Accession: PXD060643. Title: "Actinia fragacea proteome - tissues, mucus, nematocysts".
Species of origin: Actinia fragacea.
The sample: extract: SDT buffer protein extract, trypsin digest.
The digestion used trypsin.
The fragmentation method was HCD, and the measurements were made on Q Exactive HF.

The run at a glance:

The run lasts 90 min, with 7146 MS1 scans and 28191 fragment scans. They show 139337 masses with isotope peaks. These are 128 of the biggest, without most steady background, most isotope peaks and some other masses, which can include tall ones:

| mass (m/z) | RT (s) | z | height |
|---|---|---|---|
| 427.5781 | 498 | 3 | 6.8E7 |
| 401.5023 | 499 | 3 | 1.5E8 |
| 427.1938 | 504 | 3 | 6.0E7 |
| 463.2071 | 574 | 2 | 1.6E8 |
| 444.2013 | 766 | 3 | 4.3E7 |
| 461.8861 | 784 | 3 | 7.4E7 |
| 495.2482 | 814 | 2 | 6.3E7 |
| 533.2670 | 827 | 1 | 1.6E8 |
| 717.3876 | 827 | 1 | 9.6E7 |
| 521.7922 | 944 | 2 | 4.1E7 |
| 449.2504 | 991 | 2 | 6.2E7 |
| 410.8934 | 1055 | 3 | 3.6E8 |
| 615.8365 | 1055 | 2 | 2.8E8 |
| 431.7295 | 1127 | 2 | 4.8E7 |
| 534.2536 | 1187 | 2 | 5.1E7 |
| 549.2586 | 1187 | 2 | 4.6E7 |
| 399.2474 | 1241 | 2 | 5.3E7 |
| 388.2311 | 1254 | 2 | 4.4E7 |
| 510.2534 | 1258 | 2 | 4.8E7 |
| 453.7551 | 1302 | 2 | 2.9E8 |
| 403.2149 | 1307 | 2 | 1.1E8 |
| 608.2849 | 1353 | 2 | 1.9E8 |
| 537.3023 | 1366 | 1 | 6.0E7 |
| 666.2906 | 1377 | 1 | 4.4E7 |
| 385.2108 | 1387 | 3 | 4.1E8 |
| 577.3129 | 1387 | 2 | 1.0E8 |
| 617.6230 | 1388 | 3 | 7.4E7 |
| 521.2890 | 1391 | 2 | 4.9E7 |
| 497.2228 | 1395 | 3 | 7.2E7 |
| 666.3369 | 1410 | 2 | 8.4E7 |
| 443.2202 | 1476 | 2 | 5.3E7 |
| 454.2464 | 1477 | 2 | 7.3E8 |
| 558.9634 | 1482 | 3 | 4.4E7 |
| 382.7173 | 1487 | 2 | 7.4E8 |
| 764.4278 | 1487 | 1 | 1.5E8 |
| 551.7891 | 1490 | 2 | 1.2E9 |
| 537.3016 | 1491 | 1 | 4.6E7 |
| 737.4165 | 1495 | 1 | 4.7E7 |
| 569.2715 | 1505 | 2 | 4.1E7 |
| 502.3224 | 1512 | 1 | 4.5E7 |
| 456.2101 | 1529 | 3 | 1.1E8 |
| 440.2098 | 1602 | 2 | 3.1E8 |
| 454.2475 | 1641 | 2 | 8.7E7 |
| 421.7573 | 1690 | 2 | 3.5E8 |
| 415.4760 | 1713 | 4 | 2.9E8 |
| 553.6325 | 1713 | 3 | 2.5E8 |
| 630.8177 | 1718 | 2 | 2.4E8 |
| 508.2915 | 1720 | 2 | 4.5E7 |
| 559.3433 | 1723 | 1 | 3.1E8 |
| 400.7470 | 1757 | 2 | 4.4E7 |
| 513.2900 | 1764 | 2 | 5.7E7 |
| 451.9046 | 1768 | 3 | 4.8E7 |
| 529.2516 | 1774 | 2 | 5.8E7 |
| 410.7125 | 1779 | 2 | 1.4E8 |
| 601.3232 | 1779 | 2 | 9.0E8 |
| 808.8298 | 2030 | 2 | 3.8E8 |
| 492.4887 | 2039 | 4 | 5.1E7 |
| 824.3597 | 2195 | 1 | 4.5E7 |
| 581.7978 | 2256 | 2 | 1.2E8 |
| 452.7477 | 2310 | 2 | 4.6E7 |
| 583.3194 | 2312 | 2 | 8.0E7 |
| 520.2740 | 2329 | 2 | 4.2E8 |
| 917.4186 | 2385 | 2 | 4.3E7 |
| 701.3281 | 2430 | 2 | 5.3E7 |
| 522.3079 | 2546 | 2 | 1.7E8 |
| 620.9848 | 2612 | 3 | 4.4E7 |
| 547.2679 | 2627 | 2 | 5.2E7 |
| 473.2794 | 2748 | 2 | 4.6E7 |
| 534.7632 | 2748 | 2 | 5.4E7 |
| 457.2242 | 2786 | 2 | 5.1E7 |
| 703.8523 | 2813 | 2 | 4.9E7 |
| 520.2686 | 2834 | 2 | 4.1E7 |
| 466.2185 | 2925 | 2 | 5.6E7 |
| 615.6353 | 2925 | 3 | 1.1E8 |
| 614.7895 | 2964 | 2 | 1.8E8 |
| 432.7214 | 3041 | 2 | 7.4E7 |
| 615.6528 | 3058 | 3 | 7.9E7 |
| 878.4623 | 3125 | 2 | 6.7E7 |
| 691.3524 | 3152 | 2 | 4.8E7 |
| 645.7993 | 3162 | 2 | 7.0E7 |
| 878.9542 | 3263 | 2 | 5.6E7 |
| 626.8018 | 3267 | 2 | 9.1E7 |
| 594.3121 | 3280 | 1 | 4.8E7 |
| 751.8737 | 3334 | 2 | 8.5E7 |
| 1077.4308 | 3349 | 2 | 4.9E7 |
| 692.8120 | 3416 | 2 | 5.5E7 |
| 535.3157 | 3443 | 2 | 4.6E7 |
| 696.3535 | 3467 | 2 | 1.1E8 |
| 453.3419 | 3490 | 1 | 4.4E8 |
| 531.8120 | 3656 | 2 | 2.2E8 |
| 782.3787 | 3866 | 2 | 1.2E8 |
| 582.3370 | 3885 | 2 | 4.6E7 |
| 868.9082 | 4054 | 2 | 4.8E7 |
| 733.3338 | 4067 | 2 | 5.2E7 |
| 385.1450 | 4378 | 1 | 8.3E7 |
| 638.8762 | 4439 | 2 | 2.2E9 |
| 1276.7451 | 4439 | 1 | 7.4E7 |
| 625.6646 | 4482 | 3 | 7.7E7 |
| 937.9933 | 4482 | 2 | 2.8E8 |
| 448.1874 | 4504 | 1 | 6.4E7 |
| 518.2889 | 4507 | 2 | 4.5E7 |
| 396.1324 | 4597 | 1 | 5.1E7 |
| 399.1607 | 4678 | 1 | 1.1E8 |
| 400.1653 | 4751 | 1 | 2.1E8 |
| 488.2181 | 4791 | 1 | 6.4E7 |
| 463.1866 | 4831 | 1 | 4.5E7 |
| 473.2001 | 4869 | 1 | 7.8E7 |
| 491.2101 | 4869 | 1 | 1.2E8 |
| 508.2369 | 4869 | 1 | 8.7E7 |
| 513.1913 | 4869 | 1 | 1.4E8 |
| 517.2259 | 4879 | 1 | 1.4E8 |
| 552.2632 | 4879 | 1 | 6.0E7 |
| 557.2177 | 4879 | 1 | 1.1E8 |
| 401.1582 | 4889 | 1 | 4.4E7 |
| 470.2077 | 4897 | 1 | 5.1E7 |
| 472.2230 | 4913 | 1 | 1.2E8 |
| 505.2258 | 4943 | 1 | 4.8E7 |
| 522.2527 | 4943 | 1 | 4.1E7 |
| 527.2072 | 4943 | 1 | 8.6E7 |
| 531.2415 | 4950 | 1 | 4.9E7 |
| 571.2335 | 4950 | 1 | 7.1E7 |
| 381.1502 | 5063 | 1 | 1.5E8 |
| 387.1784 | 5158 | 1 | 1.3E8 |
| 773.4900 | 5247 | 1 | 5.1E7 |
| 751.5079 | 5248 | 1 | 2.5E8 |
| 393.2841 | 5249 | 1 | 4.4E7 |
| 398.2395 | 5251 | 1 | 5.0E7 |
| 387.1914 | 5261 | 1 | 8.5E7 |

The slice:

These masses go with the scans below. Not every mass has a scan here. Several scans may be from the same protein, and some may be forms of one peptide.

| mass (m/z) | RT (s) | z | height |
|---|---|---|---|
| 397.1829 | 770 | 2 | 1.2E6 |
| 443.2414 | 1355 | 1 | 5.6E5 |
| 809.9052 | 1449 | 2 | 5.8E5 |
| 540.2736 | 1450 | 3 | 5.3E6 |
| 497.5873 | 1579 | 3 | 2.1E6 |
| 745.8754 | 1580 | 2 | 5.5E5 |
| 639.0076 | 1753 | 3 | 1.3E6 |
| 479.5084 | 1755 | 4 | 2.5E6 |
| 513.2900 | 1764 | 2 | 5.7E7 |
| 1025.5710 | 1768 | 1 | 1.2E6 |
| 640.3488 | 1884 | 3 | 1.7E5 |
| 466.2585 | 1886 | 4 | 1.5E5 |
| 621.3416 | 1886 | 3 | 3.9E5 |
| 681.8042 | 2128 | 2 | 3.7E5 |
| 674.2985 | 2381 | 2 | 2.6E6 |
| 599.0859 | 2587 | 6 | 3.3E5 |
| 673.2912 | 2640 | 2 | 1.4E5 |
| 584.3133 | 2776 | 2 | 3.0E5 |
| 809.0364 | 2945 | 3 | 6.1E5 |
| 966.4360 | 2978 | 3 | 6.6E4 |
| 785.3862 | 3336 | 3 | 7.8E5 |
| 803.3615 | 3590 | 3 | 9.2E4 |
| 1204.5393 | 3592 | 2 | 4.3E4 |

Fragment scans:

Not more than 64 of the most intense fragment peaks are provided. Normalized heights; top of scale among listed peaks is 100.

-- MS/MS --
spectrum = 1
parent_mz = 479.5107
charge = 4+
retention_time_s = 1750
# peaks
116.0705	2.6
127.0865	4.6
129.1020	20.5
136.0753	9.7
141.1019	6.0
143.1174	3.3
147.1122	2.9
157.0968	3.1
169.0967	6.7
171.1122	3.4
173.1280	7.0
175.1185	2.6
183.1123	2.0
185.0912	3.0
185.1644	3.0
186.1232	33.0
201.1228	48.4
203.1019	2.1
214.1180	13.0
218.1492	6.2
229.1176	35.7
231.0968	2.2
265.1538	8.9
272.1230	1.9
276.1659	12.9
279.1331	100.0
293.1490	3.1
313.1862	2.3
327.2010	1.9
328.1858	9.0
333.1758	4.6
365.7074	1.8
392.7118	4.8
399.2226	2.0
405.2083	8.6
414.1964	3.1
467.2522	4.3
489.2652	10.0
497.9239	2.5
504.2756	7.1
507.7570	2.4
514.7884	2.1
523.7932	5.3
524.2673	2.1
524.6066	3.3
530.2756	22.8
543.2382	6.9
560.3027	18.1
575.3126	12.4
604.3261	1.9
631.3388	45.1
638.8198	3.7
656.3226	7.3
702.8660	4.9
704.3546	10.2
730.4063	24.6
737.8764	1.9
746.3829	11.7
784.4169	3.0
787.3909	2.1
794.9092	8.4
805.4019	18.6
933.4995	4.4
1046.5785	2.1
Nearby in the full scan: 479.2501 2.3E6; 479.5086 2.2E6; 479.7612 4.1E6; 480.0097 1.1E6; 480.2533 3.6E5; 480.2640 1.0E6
Top hit: NVIPSKDDIKTEAVETR [fairly high]
Protein: Microtubule-associated protein futsch-like (LOC116298974, A0A6P8ICI1, Actinia tenebrosa)
Fragment annotation: y1 (175.1185); a2 (186.1232); b2 (214.1180); y2 (276.1659); internal PSK (313.1862); b3 (327.2010); y3 (405.2083); y8^2 (467.2522); y13^3 (497.9239); y4 (504.2756); y9-H2O^2 (514.7884); y9^2 (523.7932); y14^3 (530.2756); internal PSKDD (543.2382); y5 (575.3126); y11^2 (638.8198); internal PSKDDI (656.3226); y12^2 (702.8660); y6 (704.3546); y13-NH3^2 (737.8764); y13^2 (746.3829); y7-H2O (787.3909); y14^2 (794.9092); y7 (805.4019); y8 (933.4995); y9 (1046.5785)

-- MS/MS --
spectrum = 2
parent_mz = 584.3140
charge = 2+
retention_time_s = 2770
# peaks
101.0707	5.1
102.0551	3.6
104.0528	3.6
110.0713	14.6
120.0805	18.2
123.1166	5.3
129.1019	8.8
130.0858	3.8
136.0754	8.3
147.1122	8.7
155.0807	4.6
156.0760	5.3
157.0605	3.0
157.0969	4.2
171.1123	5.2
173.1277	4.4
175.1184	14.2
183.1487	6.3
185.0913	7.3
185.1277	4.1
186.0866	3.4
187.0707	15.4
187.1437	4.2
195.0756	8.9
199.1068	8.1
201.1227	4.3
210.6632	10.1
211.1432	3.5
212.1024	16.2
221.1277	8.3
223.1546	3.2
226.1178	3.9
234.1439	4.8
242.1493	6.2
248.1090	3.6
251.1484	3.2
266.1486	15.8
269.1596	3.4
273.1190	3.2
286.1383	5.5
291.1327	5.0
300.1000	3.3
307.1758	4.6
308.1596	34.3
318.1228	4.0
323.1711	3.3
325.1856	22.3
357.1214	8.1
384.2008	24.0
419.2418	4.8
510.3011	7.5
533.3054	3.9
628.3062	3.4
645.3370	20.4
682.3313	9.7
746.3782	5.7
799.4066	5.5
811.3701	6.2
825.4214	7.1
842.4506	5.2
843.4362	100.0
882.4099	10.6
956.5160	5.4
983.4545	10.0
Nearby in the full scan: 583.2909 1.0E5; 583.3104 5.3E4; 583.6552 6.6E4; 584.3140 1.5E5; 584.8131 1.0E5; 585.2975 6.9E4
Top hit: NPLPTPQ[+0.9840]MLR [fairly high]
Protein: Microtubule-associated protein futsch-like (LOC116298974, A0A6P8ICI1, Actinia tenebrosa)
Fragment annotation: immonium M (104.0528); internal PT-CO (171.1123); y1 (175.1184); internal PL-CO (183.1487); b2-NH3 (195.0756); internal PT (199.1068); internal PL (211.1432); b2 (212.1024); b3-H2O (307.1758); b3-NH3 (308.1596); y5^2 (323.1711); b3 (325.1856); y3 (419.2418); y5-NH3 (628.3062); y5 (645.3370); y6 (746.3782); y7-H2O (825.4214); y7 (843.4362); y8 (956.5160)

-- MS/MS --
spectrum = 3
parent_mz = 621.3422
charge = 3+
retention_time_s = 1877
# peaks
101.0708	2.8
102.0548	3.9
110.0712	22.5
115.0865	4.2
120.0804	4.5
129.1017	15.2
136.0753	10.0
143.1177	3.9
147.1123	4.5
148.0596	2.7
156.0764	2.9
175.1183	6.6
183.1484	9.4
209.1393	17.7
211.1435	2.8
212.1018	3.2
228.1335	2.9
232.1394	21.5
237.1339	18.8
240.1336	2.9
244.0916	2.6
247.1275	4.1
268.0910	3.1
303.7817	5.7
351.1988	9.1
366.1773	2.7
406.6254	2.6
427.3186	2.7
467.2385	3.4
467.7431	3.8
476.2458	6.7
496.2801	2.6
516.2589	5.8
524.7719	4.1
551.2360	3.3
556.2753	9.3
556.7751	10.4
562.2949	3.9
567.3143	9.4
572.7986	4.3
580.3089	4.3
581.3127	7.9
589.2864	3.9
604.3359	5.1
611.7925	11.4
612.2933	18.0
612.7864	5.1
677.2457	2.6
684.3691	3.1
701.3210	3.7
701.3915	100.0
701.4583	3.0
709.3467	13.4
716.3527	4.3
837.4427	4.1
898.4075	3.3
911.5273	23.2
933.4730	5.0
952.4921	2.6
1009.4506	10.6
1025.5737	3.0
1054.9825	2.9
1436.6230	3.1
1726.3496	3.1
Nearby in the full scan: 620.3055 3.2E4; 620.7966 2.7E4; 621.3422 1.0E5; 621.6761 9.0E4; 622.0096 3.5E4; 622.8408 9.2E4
Top hit: HVETLEKNPLPSAGTLR [high]
Protein: Microtubule-associated protein futsch-like (LOC116298974, A0A6P8ICI1, Actinia tenebrosa)
Fragment annotation: immonium E (102.0548); immonium H (110.0712); y1 (175.1183); internal PL-CO (183.1484); a2 (209.1393); internal PL (211.1435); internal NP (212.1018); b2 (237.1339); y7^2 (351.1988); b3 (366.1773); b8-H2O^2 (467.2385); b8-H2O^2 13C (467.7431); b8^2 (476.2458); b9-NH3^2 (516.2589); b9^2 (524.7719); b5-H2O (562.2949); b10-NH3^2 (572.7986); b5 (580.3089); b10^2 (581.3127); y6 (604.3359); y7-NH3 (684.3691); y7 (701.3915); b6 (709.3467); b7 (837.4427); y9 (911.5273); b8-H2O (933.4730); y10 (1025.5737)

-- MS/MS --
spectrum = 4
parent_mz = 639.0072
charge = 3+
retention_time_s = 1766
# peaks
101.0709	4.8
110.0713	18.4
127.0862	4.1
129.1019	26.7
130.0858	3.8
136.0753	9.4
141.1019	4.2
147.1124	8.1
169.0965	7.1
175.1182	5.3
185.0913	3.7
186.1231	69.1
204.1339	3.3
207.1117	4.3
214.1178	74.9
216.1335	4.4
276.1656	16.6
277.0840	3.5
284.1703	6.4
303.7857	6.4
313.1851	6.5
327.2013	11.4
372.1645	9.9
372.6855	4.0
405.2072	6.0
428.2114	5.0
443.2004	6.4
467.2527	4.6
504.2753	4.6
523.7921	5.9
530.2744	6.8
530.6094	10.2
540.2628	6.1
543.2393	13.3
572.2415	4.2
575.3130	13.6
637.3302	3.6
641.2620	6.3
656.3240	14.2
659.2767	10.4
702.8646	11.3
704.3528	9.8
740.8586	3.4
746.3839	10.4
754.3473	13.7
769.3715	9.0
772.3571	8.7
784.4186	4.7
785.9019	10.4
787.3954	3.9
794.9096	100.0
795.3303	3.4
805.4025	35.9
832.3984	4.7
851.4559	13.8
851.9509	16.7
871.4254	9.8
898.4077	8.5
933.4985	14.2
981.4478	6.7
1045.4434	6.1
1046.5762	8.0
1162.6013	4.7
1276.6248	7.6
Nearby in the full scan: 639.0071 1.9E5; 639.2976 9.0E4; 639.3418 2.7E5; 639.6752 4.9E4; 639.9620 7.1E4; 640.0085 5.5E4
The same neutral mass as scan 1, at another charge and at about the same time. Recurring here: scan 1's y8, y8^2, y9, y9^2, y12^2, y13^2, y14^2 and y14^3.
Top hit: NVIPSKDDIKTEAVETR [high]
Protein: Microtubule-associated protein futsch-like (LOC116298974, A0A6P8ICI1, Actinia tenebrosa)
Fragment annotation: y1 (175.1182); internal PS (185.0913); a2 (186.1231); b2 (214.1178); internal SK (216.1335); y2 (276.1656); internal PSK (313.1851); b3 (327.2013); y3 (405.2072); internal PSKD (428.2114); y8^2 (467.2527); y4 (504.2753); y9^2 (523.7921); y14^3 (530.2744); y14^3 13C (530.6094); internal PSKDD (543.2393); y5 (575.3130); internal PSKDDI (656.3240); y12^2 (702.8646); y6 (704.3528); y13^2 (746.3839); y14-H2O^2 (785.9019); y7-H2O (787.3954); y14^2 (794.9096); y7 (805.4025); y15^2 (851.4559); y15^2 13C (851.9509); y8 (933.4985); y9 (1046.5762); y11 (1276.6248)

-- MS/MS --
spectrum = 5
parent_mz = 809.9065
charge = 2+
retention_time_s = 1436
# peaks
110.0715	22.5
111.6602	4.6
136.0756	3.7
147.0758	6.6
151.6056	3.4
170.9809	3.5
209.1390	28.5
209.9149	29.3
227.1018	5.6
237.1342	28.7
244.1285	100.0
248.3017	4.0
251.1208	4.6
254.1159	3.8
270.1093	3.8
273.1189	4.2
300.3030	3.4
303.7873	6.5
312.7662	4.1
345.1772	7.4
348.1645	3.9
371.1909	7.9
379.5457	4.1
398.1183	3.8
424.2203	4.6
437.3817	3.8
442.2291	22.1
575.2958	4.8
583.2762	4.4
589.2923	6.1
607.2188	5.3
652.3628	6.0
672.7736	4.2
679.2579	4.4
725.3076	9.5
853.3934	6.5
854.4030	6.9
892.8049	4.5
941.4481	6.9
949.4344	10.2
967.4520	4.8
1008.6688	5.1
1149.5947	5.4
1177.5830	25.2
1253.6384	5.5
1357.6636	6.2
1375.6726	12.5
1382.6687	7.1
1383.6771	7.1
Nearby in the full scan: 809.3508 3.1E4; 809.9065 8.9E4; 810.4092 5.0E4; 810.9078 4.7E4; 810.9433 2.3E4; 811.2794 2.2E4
Top hit: HVETEEKNPLPTPQ [high]
Protein: Microtubule-associated protein futsch-like (LOC116298974, A0A6P8ICI1, Actinia tenebrosa)
Fragment annotation: immonium H (110.0715); y1 (147.0758); a2 (209.1390); y2-NH3 (227.1018); b2 (237.1342); y2 (244.1285); y3 (345.1772); b3-H2O (348.1645); y4-H2O (424.2203); y4 (442.2291); b10^2 (589.2923); y6 (652.3628); b6 (725.3076); b7 (853.3934); b7 13C (854.4030); b8-H2O (949.4344); b8 (967.4520); b10 (1177.5830); y11 (1253.6384); b12-H2O (1357.6636); b12 (1375.6726); y12 (1382.6687); y12 13C (1383.6771)

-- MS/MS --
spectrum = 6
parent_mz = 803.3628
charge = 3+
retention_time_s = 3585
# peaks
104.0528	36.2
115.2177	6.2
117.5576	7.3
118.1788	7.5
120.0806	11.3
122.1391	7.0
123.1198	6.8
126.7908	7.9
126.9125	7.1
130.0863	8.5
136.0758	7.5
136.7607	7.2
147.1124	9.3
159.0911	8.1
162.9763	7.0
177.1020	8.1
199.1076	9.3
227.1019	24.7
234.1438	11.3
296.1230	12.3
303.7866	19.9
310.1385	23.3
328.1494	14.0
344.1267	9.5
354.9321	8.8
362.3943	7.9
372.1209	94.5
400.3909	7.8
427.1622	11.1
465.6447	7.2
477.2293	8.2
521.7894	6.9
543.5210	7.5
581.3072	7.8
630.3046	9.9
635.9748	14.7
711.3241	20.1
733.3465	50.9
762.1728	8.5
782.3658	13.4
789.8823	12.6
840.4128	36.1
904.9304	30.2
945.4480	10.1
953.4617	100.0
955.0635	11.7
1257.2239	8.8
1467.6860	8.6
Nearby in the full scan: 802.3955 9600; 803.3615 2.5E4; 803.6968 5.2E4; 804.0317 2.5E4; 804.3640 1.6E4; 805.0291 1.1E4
Top hit: [-17.0265]-QEMMPETLPDRSEVASFDQSK [high]
Protein: Microtubule-associated protein futsch-like (LOC116298974, A0A6P8ICI1, Actinia tenebrosa)
Fragment annotation: immonium M (104.0528); immonium F (120.0806); y1-NH3 (130.0863); y1 (147.1124); internal PE-CO (199.1076); internal PE (227.1019); y2 (234.1438); internal PET-H2O (310.1385); internal PET (328.1494); a3 (344.1267); b3 (372.1209); y4 (477.2293); y6 (711.3241); y13^2 (733.3465); y7 (782.3658); y14^2 (789.8823); y15^2 (840.4128); y16^2 (904.9304); y17^2 (953.4617)

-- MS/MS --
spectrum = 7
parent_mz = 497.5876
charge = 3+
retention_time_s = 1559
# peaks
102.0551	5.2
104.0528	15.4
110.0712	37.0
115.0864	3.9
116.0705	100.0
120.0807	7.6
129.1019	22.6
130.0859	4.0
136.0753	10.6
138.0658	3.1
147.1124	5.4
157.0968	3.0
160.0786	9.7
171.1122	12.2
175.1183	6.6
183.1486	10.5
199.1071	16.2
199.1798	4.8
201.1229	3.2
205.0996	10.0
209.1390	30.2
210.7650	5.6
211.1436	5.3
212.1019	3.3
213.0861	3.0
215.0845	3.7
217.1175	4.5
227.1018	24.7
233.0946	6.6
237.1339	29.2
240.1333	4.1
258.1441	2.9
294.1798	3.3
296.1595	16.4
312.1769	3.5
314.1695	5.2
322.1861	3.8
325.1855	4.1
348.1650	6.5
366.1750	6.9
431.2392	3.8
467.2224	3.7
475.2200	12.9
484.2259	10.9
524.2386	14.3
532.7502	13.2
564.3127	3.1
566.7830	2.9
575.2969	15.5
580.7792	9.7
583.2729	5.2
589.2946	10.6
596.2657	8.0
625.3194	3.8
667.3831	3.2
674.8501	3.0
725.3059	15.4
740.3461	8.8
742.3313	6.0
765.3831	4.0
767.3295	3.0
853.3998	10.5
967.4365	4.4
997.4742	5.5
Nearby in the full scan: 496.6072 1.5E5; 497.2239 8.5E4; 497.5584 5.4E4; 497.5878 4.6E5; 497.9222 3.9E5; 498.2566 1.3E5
Relative to scan 5, the neutral mass is about 128.06 Da lighter. The peaks in common include scan 5's b2, b6, b7, b8 and b10^2. Moved by the same mass: scan 5's y2 to 116.0705 (y1 here), y3 to 217.1175 (y2 here), y4 to 314.1695 (y3 here).
Top hit: HVETEEKNPLPTP [high]
Protein: Microtubule-associated protein futsch-like (LOC116298974, A0A6P8ICI1, Actinia tenebrosa)
Fragment annotation: immonium E (102.0551); immonium H (110.0712); y1 (116.0705); internal PL-CO (183.1486); y2-H2O (199.1071); a2 (209.1390); internal PL (211.1436); internal NP (212.1019); y2 (217.1175); b2 (237.1339); internal EK-H2O (240.1333); internal EK (258.1441); y3-H2O (296.1595); y3 (314.1695); internal NPL (325.1855); b3-H2O (348.1650); b3 (366.1750); b4 (467.2224); b8-H2O^2 (475.2200); b8^2 (484.2259); b9-NH3^2 (524.2386); b9^2 (532.7502); b10-NH3^2 (580.7792); b10^2 (589.2946); b5 (596.2657); b6 (725.3059); b7 (853.3998); b8 (967.4365)

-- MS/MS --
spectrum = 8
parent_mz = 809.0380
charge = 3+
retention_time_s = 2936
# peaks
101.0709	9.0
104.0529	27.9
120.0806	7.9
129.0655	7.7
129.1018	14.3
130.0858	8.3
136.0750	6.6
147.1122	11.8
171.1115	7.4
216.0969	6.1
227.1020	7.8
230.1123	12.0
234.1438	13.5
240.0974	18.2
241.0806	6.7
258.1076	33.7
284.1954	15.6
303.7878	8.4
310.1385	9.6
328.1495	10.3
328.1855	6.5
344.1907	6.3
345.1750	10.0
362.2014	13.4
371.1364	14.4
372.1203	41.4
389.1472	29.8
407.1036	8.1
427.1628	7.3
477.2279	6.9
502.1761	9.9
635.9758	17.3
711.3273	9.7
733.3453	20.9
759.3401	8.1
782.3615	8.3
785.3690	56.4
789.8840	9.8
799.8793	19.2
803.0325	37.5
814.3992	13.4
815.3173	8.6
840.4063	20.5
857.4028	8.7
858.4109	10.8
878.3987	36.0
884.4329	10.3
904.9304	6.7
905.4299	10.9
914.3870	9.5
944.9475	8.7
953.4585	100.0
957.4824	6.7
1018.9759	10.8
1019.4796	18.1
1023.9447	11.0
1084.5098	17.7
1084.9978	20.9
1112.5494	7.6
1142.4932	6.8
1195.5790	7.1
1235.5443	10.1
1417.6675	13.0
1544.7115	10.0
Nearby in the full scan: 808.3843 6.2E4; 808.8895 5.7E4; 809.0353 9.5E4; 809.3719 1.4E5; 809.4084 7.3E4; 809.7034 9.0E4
Compared with scan 6, this peptide measures about 17.03 Da heavier. Recurring here: scan 6's y4, y6, y7, y13^2, y14^2, y15^2, y16^2 and y17^2. Moved by the same mass: scan 6's b3 to 389.1472.
Top hit: QEMMPETLPDRSEVASFDQSK [high]
Protein: Microtubule-associated protein futsch-like (LOC116298974, A0A6P8ICI1, Actinia tenebrosa)
Fragment annotation: a1 (101.0709); immonium M (104.0529); immonium F (120.0806); y1-H2O (129.1018); y1-NH3 (130.0858); y1 (147.1122); internal VA (171.1115); internal QS (216.0969); internal PE (227.1020); a2 (230.1123); y2 (234.1438); b2-H2O (240.0974); b2-NH3 (241.0806); b2 (258.1076); internal PET-H2O (310.1385); internal PET (328.1495); y3-H2O (344.1907); y3-NH3 (345.1750); y3 (362.2014); b3-H2O (371.1364); b3-NH3 (372.1203); b3 (389.1472); y4 (477.2279); b4-H2O (502.1761); y6 (711.3273); y13^2 (733.3453); y7 (782.3615); y14^2 (789.8840); prec-H2O^3 (803.0325); y15^2 (840.4063); y16^2 (904.9304); y16^2 13C (905.4299); y17-NH3^2 (944.9475); y17^2 (953.4585); y18^2 (1018.9759); y18^2 13C (1019.4796); b18-NH3^2 (1023.9447)

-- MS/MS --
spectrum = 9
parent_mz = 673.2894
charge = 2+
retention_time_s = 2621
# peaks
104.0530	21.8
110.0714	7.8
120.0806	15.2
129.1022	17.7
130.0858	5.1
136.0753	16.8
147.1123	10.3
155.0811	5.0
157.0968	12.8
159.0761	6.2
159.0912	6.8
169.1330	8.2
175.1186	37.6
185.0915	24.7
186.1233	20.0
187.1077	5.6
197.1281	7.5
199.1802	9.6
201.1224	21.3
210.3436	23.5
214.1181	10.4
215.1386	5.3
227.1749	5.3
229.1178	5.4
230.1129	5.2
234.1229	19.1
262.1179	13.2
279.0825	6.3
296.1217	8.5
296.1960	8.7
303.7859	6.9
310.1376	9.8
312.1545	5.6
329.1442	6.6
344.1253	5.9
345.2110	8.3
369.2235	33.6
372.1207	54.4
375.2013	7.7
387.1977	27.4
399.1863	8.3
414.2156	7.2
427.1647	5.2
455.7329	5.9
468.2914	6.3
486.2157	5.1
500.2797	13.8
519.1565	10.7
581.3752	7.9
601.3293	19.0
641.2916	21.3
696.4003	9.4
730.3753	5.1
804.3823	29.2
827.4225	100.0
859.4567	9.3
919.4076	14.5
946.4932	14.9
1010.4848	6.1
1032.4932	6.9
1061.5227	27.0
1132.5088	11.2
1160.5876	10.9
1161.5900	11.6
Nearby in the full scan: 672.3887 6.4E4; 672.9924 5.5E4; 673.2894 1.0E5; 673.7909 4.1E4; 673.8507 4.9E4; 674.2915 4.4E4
Top hit: [-17.0265]-QEMM[+15.9949]PETLPDR [high]
Protein: Microtubule-associated protein futsch-like (LOC116298974, A0A6P8ICI1, Actinia tenebrosa)
Fragment annotation: immonium M (104.0530); y1 (175.1186); a3 (344.1253); b3 (372.1207); y3 (387.1977); y7^2 (414.2156); y4 (500.2797); b4 (519.1565); y5 (601.3293); prec-CH4SO^2 (641.2916); y6 (730.3753); y7 (827.4225)

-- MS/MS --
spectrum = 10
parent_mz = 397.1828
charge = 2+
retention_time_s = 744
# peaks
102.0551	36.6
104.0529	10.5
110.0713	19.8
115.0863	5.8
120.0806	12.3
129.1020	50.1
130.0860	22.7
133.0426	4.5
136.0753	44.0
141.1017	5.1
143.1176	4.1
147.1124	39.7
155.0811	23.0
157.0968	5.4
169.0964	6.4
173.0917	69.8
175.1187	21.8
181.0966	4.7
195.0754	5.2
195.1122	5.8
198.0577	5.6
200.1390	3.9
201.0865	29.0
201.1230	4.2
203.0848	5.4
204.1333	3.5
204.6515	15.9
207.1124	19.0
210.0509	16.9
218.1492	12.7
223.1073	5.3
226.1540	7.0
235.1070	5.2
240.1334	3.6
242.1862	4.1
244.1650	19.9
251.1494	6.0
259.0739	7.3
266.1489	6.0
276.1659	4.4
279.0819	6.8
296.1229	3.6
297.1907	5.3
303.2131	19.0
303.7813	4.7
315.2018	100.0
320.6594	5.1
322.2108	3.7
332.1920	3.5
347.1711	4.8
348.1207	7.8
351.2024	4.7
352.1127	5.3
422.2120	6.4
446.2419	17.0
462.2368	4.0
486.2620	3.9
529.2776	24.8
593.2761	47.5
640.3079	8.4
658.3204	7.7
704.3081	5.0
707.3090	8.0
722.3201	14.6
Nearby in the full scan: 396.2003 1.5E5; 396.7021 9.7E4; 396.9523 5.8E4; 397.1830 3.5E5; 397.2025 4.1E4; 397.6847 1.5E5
Top hit: AEM[+15.9949]MPAK [fairly high]
Protein: Microtubule-associated protein futsch-like (LOC116298974, A0A6P8ICI1, Actinia tenebrosa)
Fragment annotation: immonium E (102.0551); immonium M (104.0529); y1-H2O (129.1020); y1-NH3 (130.0860); internal PA-CO (141.1017); y1 (147.1124); internal PA (169.0964); a2 (173.0917); y2-H2O (200.1390); b2 (201.0865); y2-NH3 (201.1230); y2 (218.1492); internal M[+15.9949]M (279.0819); y3-H2O (297.1907); y3 (315.2018); b3 (348.1207); y4 (446.2419); y5-CH4SO (529.2776); y5 (593.2761); y6-CH4SO (658.3204); y6-H2O (704.3081); y6 (722.3201)

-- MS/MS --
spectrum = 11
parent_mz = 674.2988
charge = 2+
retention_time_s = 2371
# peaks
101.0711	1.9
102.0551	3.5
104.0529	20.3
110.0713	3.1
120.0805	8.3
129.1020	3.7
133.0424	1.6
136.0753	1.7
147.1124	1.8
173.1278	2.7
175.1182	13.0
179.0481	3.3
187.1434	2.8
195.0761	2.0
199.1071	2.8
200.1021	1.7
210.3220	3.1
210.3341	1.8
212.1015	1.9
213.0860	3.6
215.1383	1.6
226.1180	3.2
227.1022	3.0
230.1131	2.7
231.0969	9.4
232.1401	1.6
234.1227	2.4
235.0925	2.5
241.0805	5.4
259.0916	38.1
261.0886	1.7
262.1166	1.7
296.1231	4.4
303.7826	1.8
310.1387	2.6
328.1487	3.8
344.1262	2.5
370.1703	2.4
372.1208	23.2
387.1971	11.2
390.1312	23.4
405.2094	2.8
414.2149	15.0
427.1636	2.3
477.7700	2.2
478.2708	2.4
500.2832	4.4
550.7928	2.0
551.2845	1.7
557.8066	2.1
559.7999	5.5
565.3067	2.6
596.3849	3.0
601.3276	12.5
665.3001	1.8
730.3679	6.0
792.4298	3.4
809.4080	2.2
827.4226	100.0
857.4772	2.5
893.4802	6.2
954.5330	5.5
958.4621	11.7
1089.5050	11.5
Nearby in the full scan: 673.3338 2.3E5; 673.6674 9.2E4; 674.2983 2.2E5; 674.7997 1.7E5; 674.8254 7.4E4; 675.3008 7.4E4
Against scan 9, the neutral mass is about 2.02 Da heavier. Recurring here: scan 9's y1, y3, y4, y5, y6, y7 and y7^2.
Top hit: Q[+0.9840]EMMPETLPDR [high]
Protein: Microtubule-associated protein futsch-like (LOC116298974, A0A6P8ICI1, Actinia tenebrosa)
Fragment annotation: a1 (102.0551); immonium M (104.0529); y1 (175.1182); internal TL-CO (187.1434); internal PE-CO (199.1071); internal PD (213.0860); internal TL (215.1383); internal PE (227.1022); a2 (231.0969); b2-H2O (241.0805); b2 (259.0916); internal EM (261.0886); internal PET-H2O (310.1387); internal PET (328.1487); y3-NH3 (370.1703); b3-H2O (372.1208); y3 (387.1971); b3 (390.1312); y7-H2O^2 (405.2094); y7^2 (414.2149); y4 (500.2832); y5 (601.3276); y6 (730.3679); y7-H2O (809.4080); y7 (827.4226); y8 (958.4621); y9 (1089.5050)

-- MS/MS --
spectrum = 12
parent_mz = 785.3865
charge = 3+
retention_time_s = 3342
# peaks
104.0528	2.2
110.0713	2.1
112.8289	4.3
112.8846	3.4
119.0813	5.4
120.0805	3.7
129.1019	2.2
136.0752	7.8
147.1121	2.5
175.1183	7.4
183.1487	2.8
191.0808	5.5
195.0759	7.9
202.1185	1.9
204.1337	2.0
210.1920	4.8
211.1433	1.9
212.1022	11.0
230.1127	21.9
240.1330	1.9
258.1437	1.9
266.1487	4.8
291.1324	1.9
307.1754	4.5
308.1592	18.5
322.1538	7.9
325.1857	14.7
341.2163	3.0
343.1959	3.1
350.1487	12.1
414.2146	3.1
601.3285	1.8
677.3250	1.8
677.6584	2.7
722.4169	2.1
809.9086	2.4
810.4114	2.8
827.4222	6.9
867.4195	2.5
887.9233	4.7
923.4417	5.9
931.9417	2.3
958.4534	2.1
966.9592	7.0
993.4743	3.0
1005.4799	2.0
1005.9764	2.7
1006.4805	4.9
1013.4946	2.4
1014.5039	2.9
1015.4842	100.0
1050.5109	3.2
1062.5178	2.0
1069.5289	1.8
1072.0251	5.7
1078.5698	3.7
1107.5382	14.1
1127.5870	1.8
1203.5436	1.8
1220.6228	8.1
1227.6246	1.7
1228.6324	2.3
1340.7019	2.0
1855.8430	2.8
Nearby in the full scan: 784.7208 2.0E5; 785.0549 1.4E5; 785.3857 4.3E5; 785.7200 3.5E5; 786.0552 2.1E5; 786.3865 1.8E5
Compared with scan 11, the neutral mass is about 1006.55 Da heavier. The peaks in common include scan 11's y1, y5, y7, y7^2 and y8.
Top hit: NPLPSAGTLRQ[+0.9840]EMMPETLPDR [medium]
Protein: Microtubule-associated protein futsch-like (LOC116298974, A0A6P8ICI1, Actinia tenebrosa), if the peptide is right
Fragment annotation: immonium M (104.0528); y1 (175.1183); internal PL-CO (183.1487); b2-NH3 (195.0759); internal PL (211.1433); b2 (212.1022); internal AGT (230.1127); b3-H2O (307.1754); b3-NH3 (308.1592); b3 (325.1857); internal AGTL (343.1959); y7^2 (414.2146); y5 (601.3285); y18^3 (677.3250); y18^3 13C (677.6584); y7 (827.4222); y15^2 (887.9233); y16^2 (923.4417); y8 (958.4534); y17^2 (966.9592); y18-H2O^2 (1006.4805); y18^2 (1015.4842); y19^2 (1072.0251)

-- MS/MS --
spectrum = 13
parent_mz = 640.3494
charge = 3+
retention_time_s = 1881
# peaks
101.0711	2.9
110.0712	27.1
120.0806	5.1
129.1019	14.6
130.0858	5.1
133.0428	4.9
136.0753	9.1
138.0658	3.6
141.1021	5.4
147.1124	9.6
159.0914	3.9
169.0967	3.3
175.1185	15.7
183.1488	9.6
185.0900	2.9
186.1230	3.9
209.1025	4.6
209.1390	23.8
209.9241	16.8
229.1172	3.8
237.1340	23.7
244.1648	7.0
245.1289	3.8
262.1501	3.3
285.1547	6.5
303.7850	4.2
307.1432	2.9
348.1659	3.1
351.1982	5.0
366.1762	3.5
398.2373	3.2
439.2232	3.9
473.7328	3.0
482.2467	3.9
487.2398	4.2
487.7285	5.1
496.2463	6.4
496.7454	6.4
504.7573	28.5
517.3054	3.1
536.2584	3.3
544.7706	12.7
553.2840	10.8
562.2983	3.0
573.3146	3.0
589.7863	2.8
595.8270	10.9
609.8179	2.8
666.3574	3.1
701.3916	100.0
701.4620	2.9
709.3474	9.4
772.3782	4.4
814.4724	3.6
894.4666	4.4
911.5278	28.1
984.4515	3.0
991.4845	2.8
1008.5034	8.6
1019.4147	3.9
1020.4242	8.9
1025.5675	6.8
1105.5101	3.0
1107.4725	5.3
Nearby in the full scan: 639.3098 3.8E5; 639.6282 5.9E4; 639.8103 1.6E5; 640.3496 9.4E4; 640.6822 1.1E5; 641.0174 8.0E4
Compared with scan 3, the neutral mass is about 57.02 Da heavier. Shared peaks include that scan's b2, b3, b6, y1, y7, y7^2, y9 and y10. Moved by the same mass, divided by the ion's charge: that scan's b7 to 894.4666, b8^2 to 504.7573, b9^2 to 553.2840, b10^2 to 609.8179.
Top hit: HVETLEK[+57.0215]NPLPSAGTLR [medium]
Protein: Microtubule-associated protein futsch-like (LOC116298974, A0A6P8ICI1, Actinia tenebrosa), if the peptide is right
Fragment annotation: immonium H (110.0712); y1 (175.1185); internal PS (185.0900); y3-H2O^2 (186.1230); a2 (209.1390); internal VE (229.1172); b2 (237.1340); b3-H2O (348.1659); y7^2 (351.1982); b3 (366.1762); b7-NH3^2 (439.2232); b8-NH3^2 (496.2463); b8-NH3^2 13C (496.7454); b8^2 (504.7573); y5 (517.3054); b9-NH3^2 (544.7706); b9^2 (553.2840); b5-H2O (562.2983); b10^2 (609.8179); y7 (701.3916); b6 (709.3474); y8 (814.4724); b7 (894.4666); y9 (911.5278); b8-NH3 (991.4845); b8 (1008.5034); y10 (1025.5675)

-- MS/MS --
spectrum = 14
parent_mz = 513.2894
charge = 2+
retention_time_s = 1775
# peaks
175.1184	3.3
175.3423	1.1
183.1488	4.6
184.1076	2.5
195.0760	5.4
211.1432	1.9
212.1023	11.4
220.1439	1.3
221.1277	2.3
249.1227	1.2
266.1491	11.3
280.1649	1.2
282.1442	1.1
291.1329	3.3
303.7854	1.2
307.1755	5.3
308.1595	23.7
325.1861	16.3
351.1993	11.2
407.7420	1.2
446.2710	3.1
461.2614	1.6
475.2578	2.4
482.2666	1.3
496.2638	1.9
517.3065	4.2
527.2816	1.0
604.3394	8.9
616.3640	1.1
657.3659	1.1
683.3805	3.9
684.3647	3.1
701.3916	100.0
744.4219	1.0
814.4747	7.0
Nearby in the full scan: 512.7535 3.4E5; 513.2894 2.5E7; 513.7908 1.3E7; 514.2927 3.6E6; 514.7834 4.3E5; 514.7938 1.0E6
Against scan 3, this peptide measures about 836.44 Da lighter. The peaks in common include scan 3's y1, y6, y7 and y7^2.
Top hit: NPLPSAGTLR [high]
Protein: Microtubule-associated protein futsch-like (LOC116298974, A0A6P8ICI1, Actinia tenebrosa)
Fragment annotation: y1 (175.1184); internal PL-CO (183.1488); a2 (184.1076); b2-NH3 (195.0760); internal PL (211.1432); b2 (212.1023); b3-H2O (307.1755); b3-NH3 (308.1595); b3 (325.1861); y7^2 (351.1993); y8^2 (407.7420); y4 (446.2710); y5 (517.3065); internal PSAGTL (527.2816); y6 (604.3394); y7-H2O (683.3805); y7-NH3 (684.3647); y7 (701.3916); y8 (814.4747)

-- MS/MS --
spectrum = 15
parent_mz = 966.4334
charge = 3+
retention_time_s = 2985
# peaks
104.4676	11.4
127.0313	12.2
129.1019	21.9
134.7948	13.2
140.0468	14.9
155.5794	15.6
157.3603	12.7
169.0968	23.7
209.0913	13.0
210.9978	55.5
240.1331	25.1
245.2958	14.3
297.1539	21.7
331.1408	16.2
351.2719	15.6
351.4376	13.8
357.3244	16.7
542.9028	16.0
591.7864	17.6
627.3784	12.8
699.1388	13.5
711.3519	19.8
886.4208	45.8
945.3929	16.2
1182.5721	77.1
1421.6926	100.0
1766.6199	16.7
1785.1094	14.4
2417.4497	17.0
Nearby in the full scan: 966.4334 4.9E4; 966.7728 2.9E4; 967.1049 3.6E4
Top hit: no confident match

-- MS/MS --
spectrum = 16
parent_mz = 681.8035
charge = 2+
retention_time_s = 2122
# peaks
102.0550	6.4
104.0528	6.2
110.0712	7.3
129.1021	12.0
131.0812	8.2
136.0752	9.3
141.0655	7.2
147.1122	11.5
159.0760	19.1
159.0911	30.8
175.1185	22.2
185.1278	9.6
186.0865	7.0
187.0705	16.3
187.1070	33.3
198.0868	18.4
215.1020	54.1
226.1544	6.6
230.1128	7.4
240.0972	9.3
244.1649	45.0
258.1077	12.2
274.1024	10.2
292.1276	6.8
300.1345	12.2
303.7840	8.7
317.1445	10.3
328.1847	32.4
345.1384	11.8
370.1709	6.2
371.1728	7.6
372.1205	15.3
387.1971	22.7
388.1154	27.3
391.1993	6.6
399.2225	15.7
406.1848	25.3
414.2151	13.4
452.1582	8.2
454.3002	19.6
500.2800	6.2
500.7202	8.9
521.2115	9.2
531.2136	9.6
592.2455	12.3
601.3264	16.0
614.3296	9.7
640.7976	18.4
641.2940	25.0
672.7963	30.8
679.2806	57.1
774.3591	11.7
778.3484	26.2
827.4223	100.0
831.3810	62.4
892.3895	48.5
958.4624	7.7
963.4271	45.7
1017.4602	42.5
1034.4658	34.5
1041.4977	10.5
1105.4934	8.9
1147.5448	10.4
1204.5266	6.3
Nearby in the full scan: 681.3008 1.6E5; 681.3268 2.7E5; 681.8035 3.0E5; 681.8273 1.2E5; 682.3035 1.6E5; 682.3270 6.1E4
Compared with scan 9, this peptide measures about 17.03 Da heavier. Recurring here: that scan's y1, y3, y4, y5, y7 and y7^2.
Top hit: QEM[+15.9949]MPETLPDR [fairly high]; alternatively QEMM[+15.9949]PETLPDR [very low]
Protein: Microtubule-associated protein futsch-like (LOC116298974, A0A6P8ICI1, Actinia tenebrosa)
Fragment annotation (best match): immonium E (102.0550); immonium M (104.0528); y1 (175.1185); a2 (230.1128); b2-H2O (240.0972); b2 (258.1077); y3-NH3 (370.1709); y3 (387.1971); b3-NH3 (388.1154); y7^2 (414.2151); y4 (500.2800); y5 (601.3264); prec-H2O^2 (672.7963); y7 (827.4223); y8 (958.4624); y9-CH4SO (1041.4977); y9 (1105.4934)

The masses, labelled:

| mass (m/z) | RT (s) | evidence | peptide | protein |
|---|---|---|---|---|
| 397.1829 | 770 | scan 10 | AEM[+15.9949]MPAK | Microtubule-associated protein futsch-like (A0A6P8ICI1) |
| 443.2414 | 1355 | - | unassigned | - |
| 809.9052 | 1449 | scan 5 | HVETEEKNPLPTPQ | Microtubule-associated protein futsch-like (A0A6P8ICI1) |
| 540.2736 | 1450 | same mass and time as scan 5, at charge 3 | HVETEEKNPLPTPQ | Microtubule-associated protein futsch-like (A0A6P8ICI1) |
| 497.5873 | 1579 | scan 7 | HVETEEKNPLPTP | Microtubule-associated protein futsch-like (A0A6P8ICI1) |
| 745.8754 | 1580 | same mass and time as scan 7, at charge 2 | HVETEEKNPLPTP | Microtubule-associated protein futsch-like (A0A6P8ICI1) |
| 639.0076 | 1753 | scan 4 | NVIPSKDDIKTEAVETR | Microtubule-associated protein futsch-like (A0A6P8ICI1) |
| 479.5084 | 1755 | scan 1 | NVIPSKDDIKTEAVETR | Microtubule-associated protein futsch-like (A0A6P8ICI1) |
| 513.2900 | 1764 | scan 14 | NPLPSAGTLR | Microtubule-associated protein futsch-like (A0A6P8ICI1) |
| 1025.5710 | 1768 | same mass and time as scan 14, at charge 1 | NPLPSAGTLR | Microtubule-associated protein futsch-like (A0A6P8ICI1) |
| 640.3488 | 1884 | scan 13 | HVETLEK[+57.0215]NPLPSAGTLR (uncertain) | Microtubule-associated protein futsch-like (A0A6P8ICI1), if the peptide is right |
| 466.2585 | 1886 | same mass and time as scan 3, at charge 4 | HVETLEKNPLPSAGTLR | Microtubule-associated protein futsch-like (A0A6P8ICI1) |
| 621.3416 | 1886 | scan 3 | HVETLEKNPLPSAGTLR | Microtubule-associated protein futsch-like (A0A6P8ICI1) |
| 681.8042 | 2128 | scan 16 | QEM[+15.9949]MPETLPDR (site uncertain) | Microtubule-associated protein futsch-like (A0A6P8ICI1) |
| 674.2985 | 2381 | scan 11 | Q[+0.9840]EMMPETLPDR | Microtubule-associated protein futsch-like (A0A6P8ICI1) |
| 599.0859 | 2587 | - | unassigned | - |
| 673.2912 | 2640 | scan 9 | [-17.0265]-QEMM[+15.9949]PETLPDR | Microtubule-associated protein futsch-like (A0A6P8ICI1) |
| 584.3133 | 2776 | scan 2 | NPLPTPQ[+0.9840]MLR | Microtubule-associated protein futsch-like (A0A6P8ICI1) |
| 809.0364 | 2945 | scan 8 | QEMMPETLPDRSEVASFDQSK | Microtubule-associated protein futsch-like (A0A6P8ICI1) |
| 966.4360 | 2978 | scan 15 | unassigned | - |
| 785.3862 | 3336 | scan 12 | NPLPSAGTLRQ[+0.9840]EMMPETLPDR (uncertain) | Microtubule-associated protein futsch-like (A0A6P8ICI1), if the peptide is right |
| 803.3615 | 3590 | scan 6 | [-17.0265]-QEMMPETLPDRSEVASFDQSK | Microtubule-associated protein futsch-like (A0A6P8ICI1) |
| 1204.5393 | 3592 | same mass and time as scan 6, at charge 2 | [-17.0265]-QEMMPETLPDRSEVASFDQSK | Microtubule-associated protein futsch-like (A0A6P8ICI1) |

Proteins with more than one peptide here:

- Scans 1, 2, 3, 4, 5, 6, 7, 8, 9, 10, 11, 14 and 16: 9 peptides of Microtubule-associated protein futsch-like (LOC116298974, A0A6P8ICI1, Actinia tenebrosa). These scans cover residues 174-197, 250-287 and 297-313 of its 348 residues. Scans 12 and 13 may belong here too.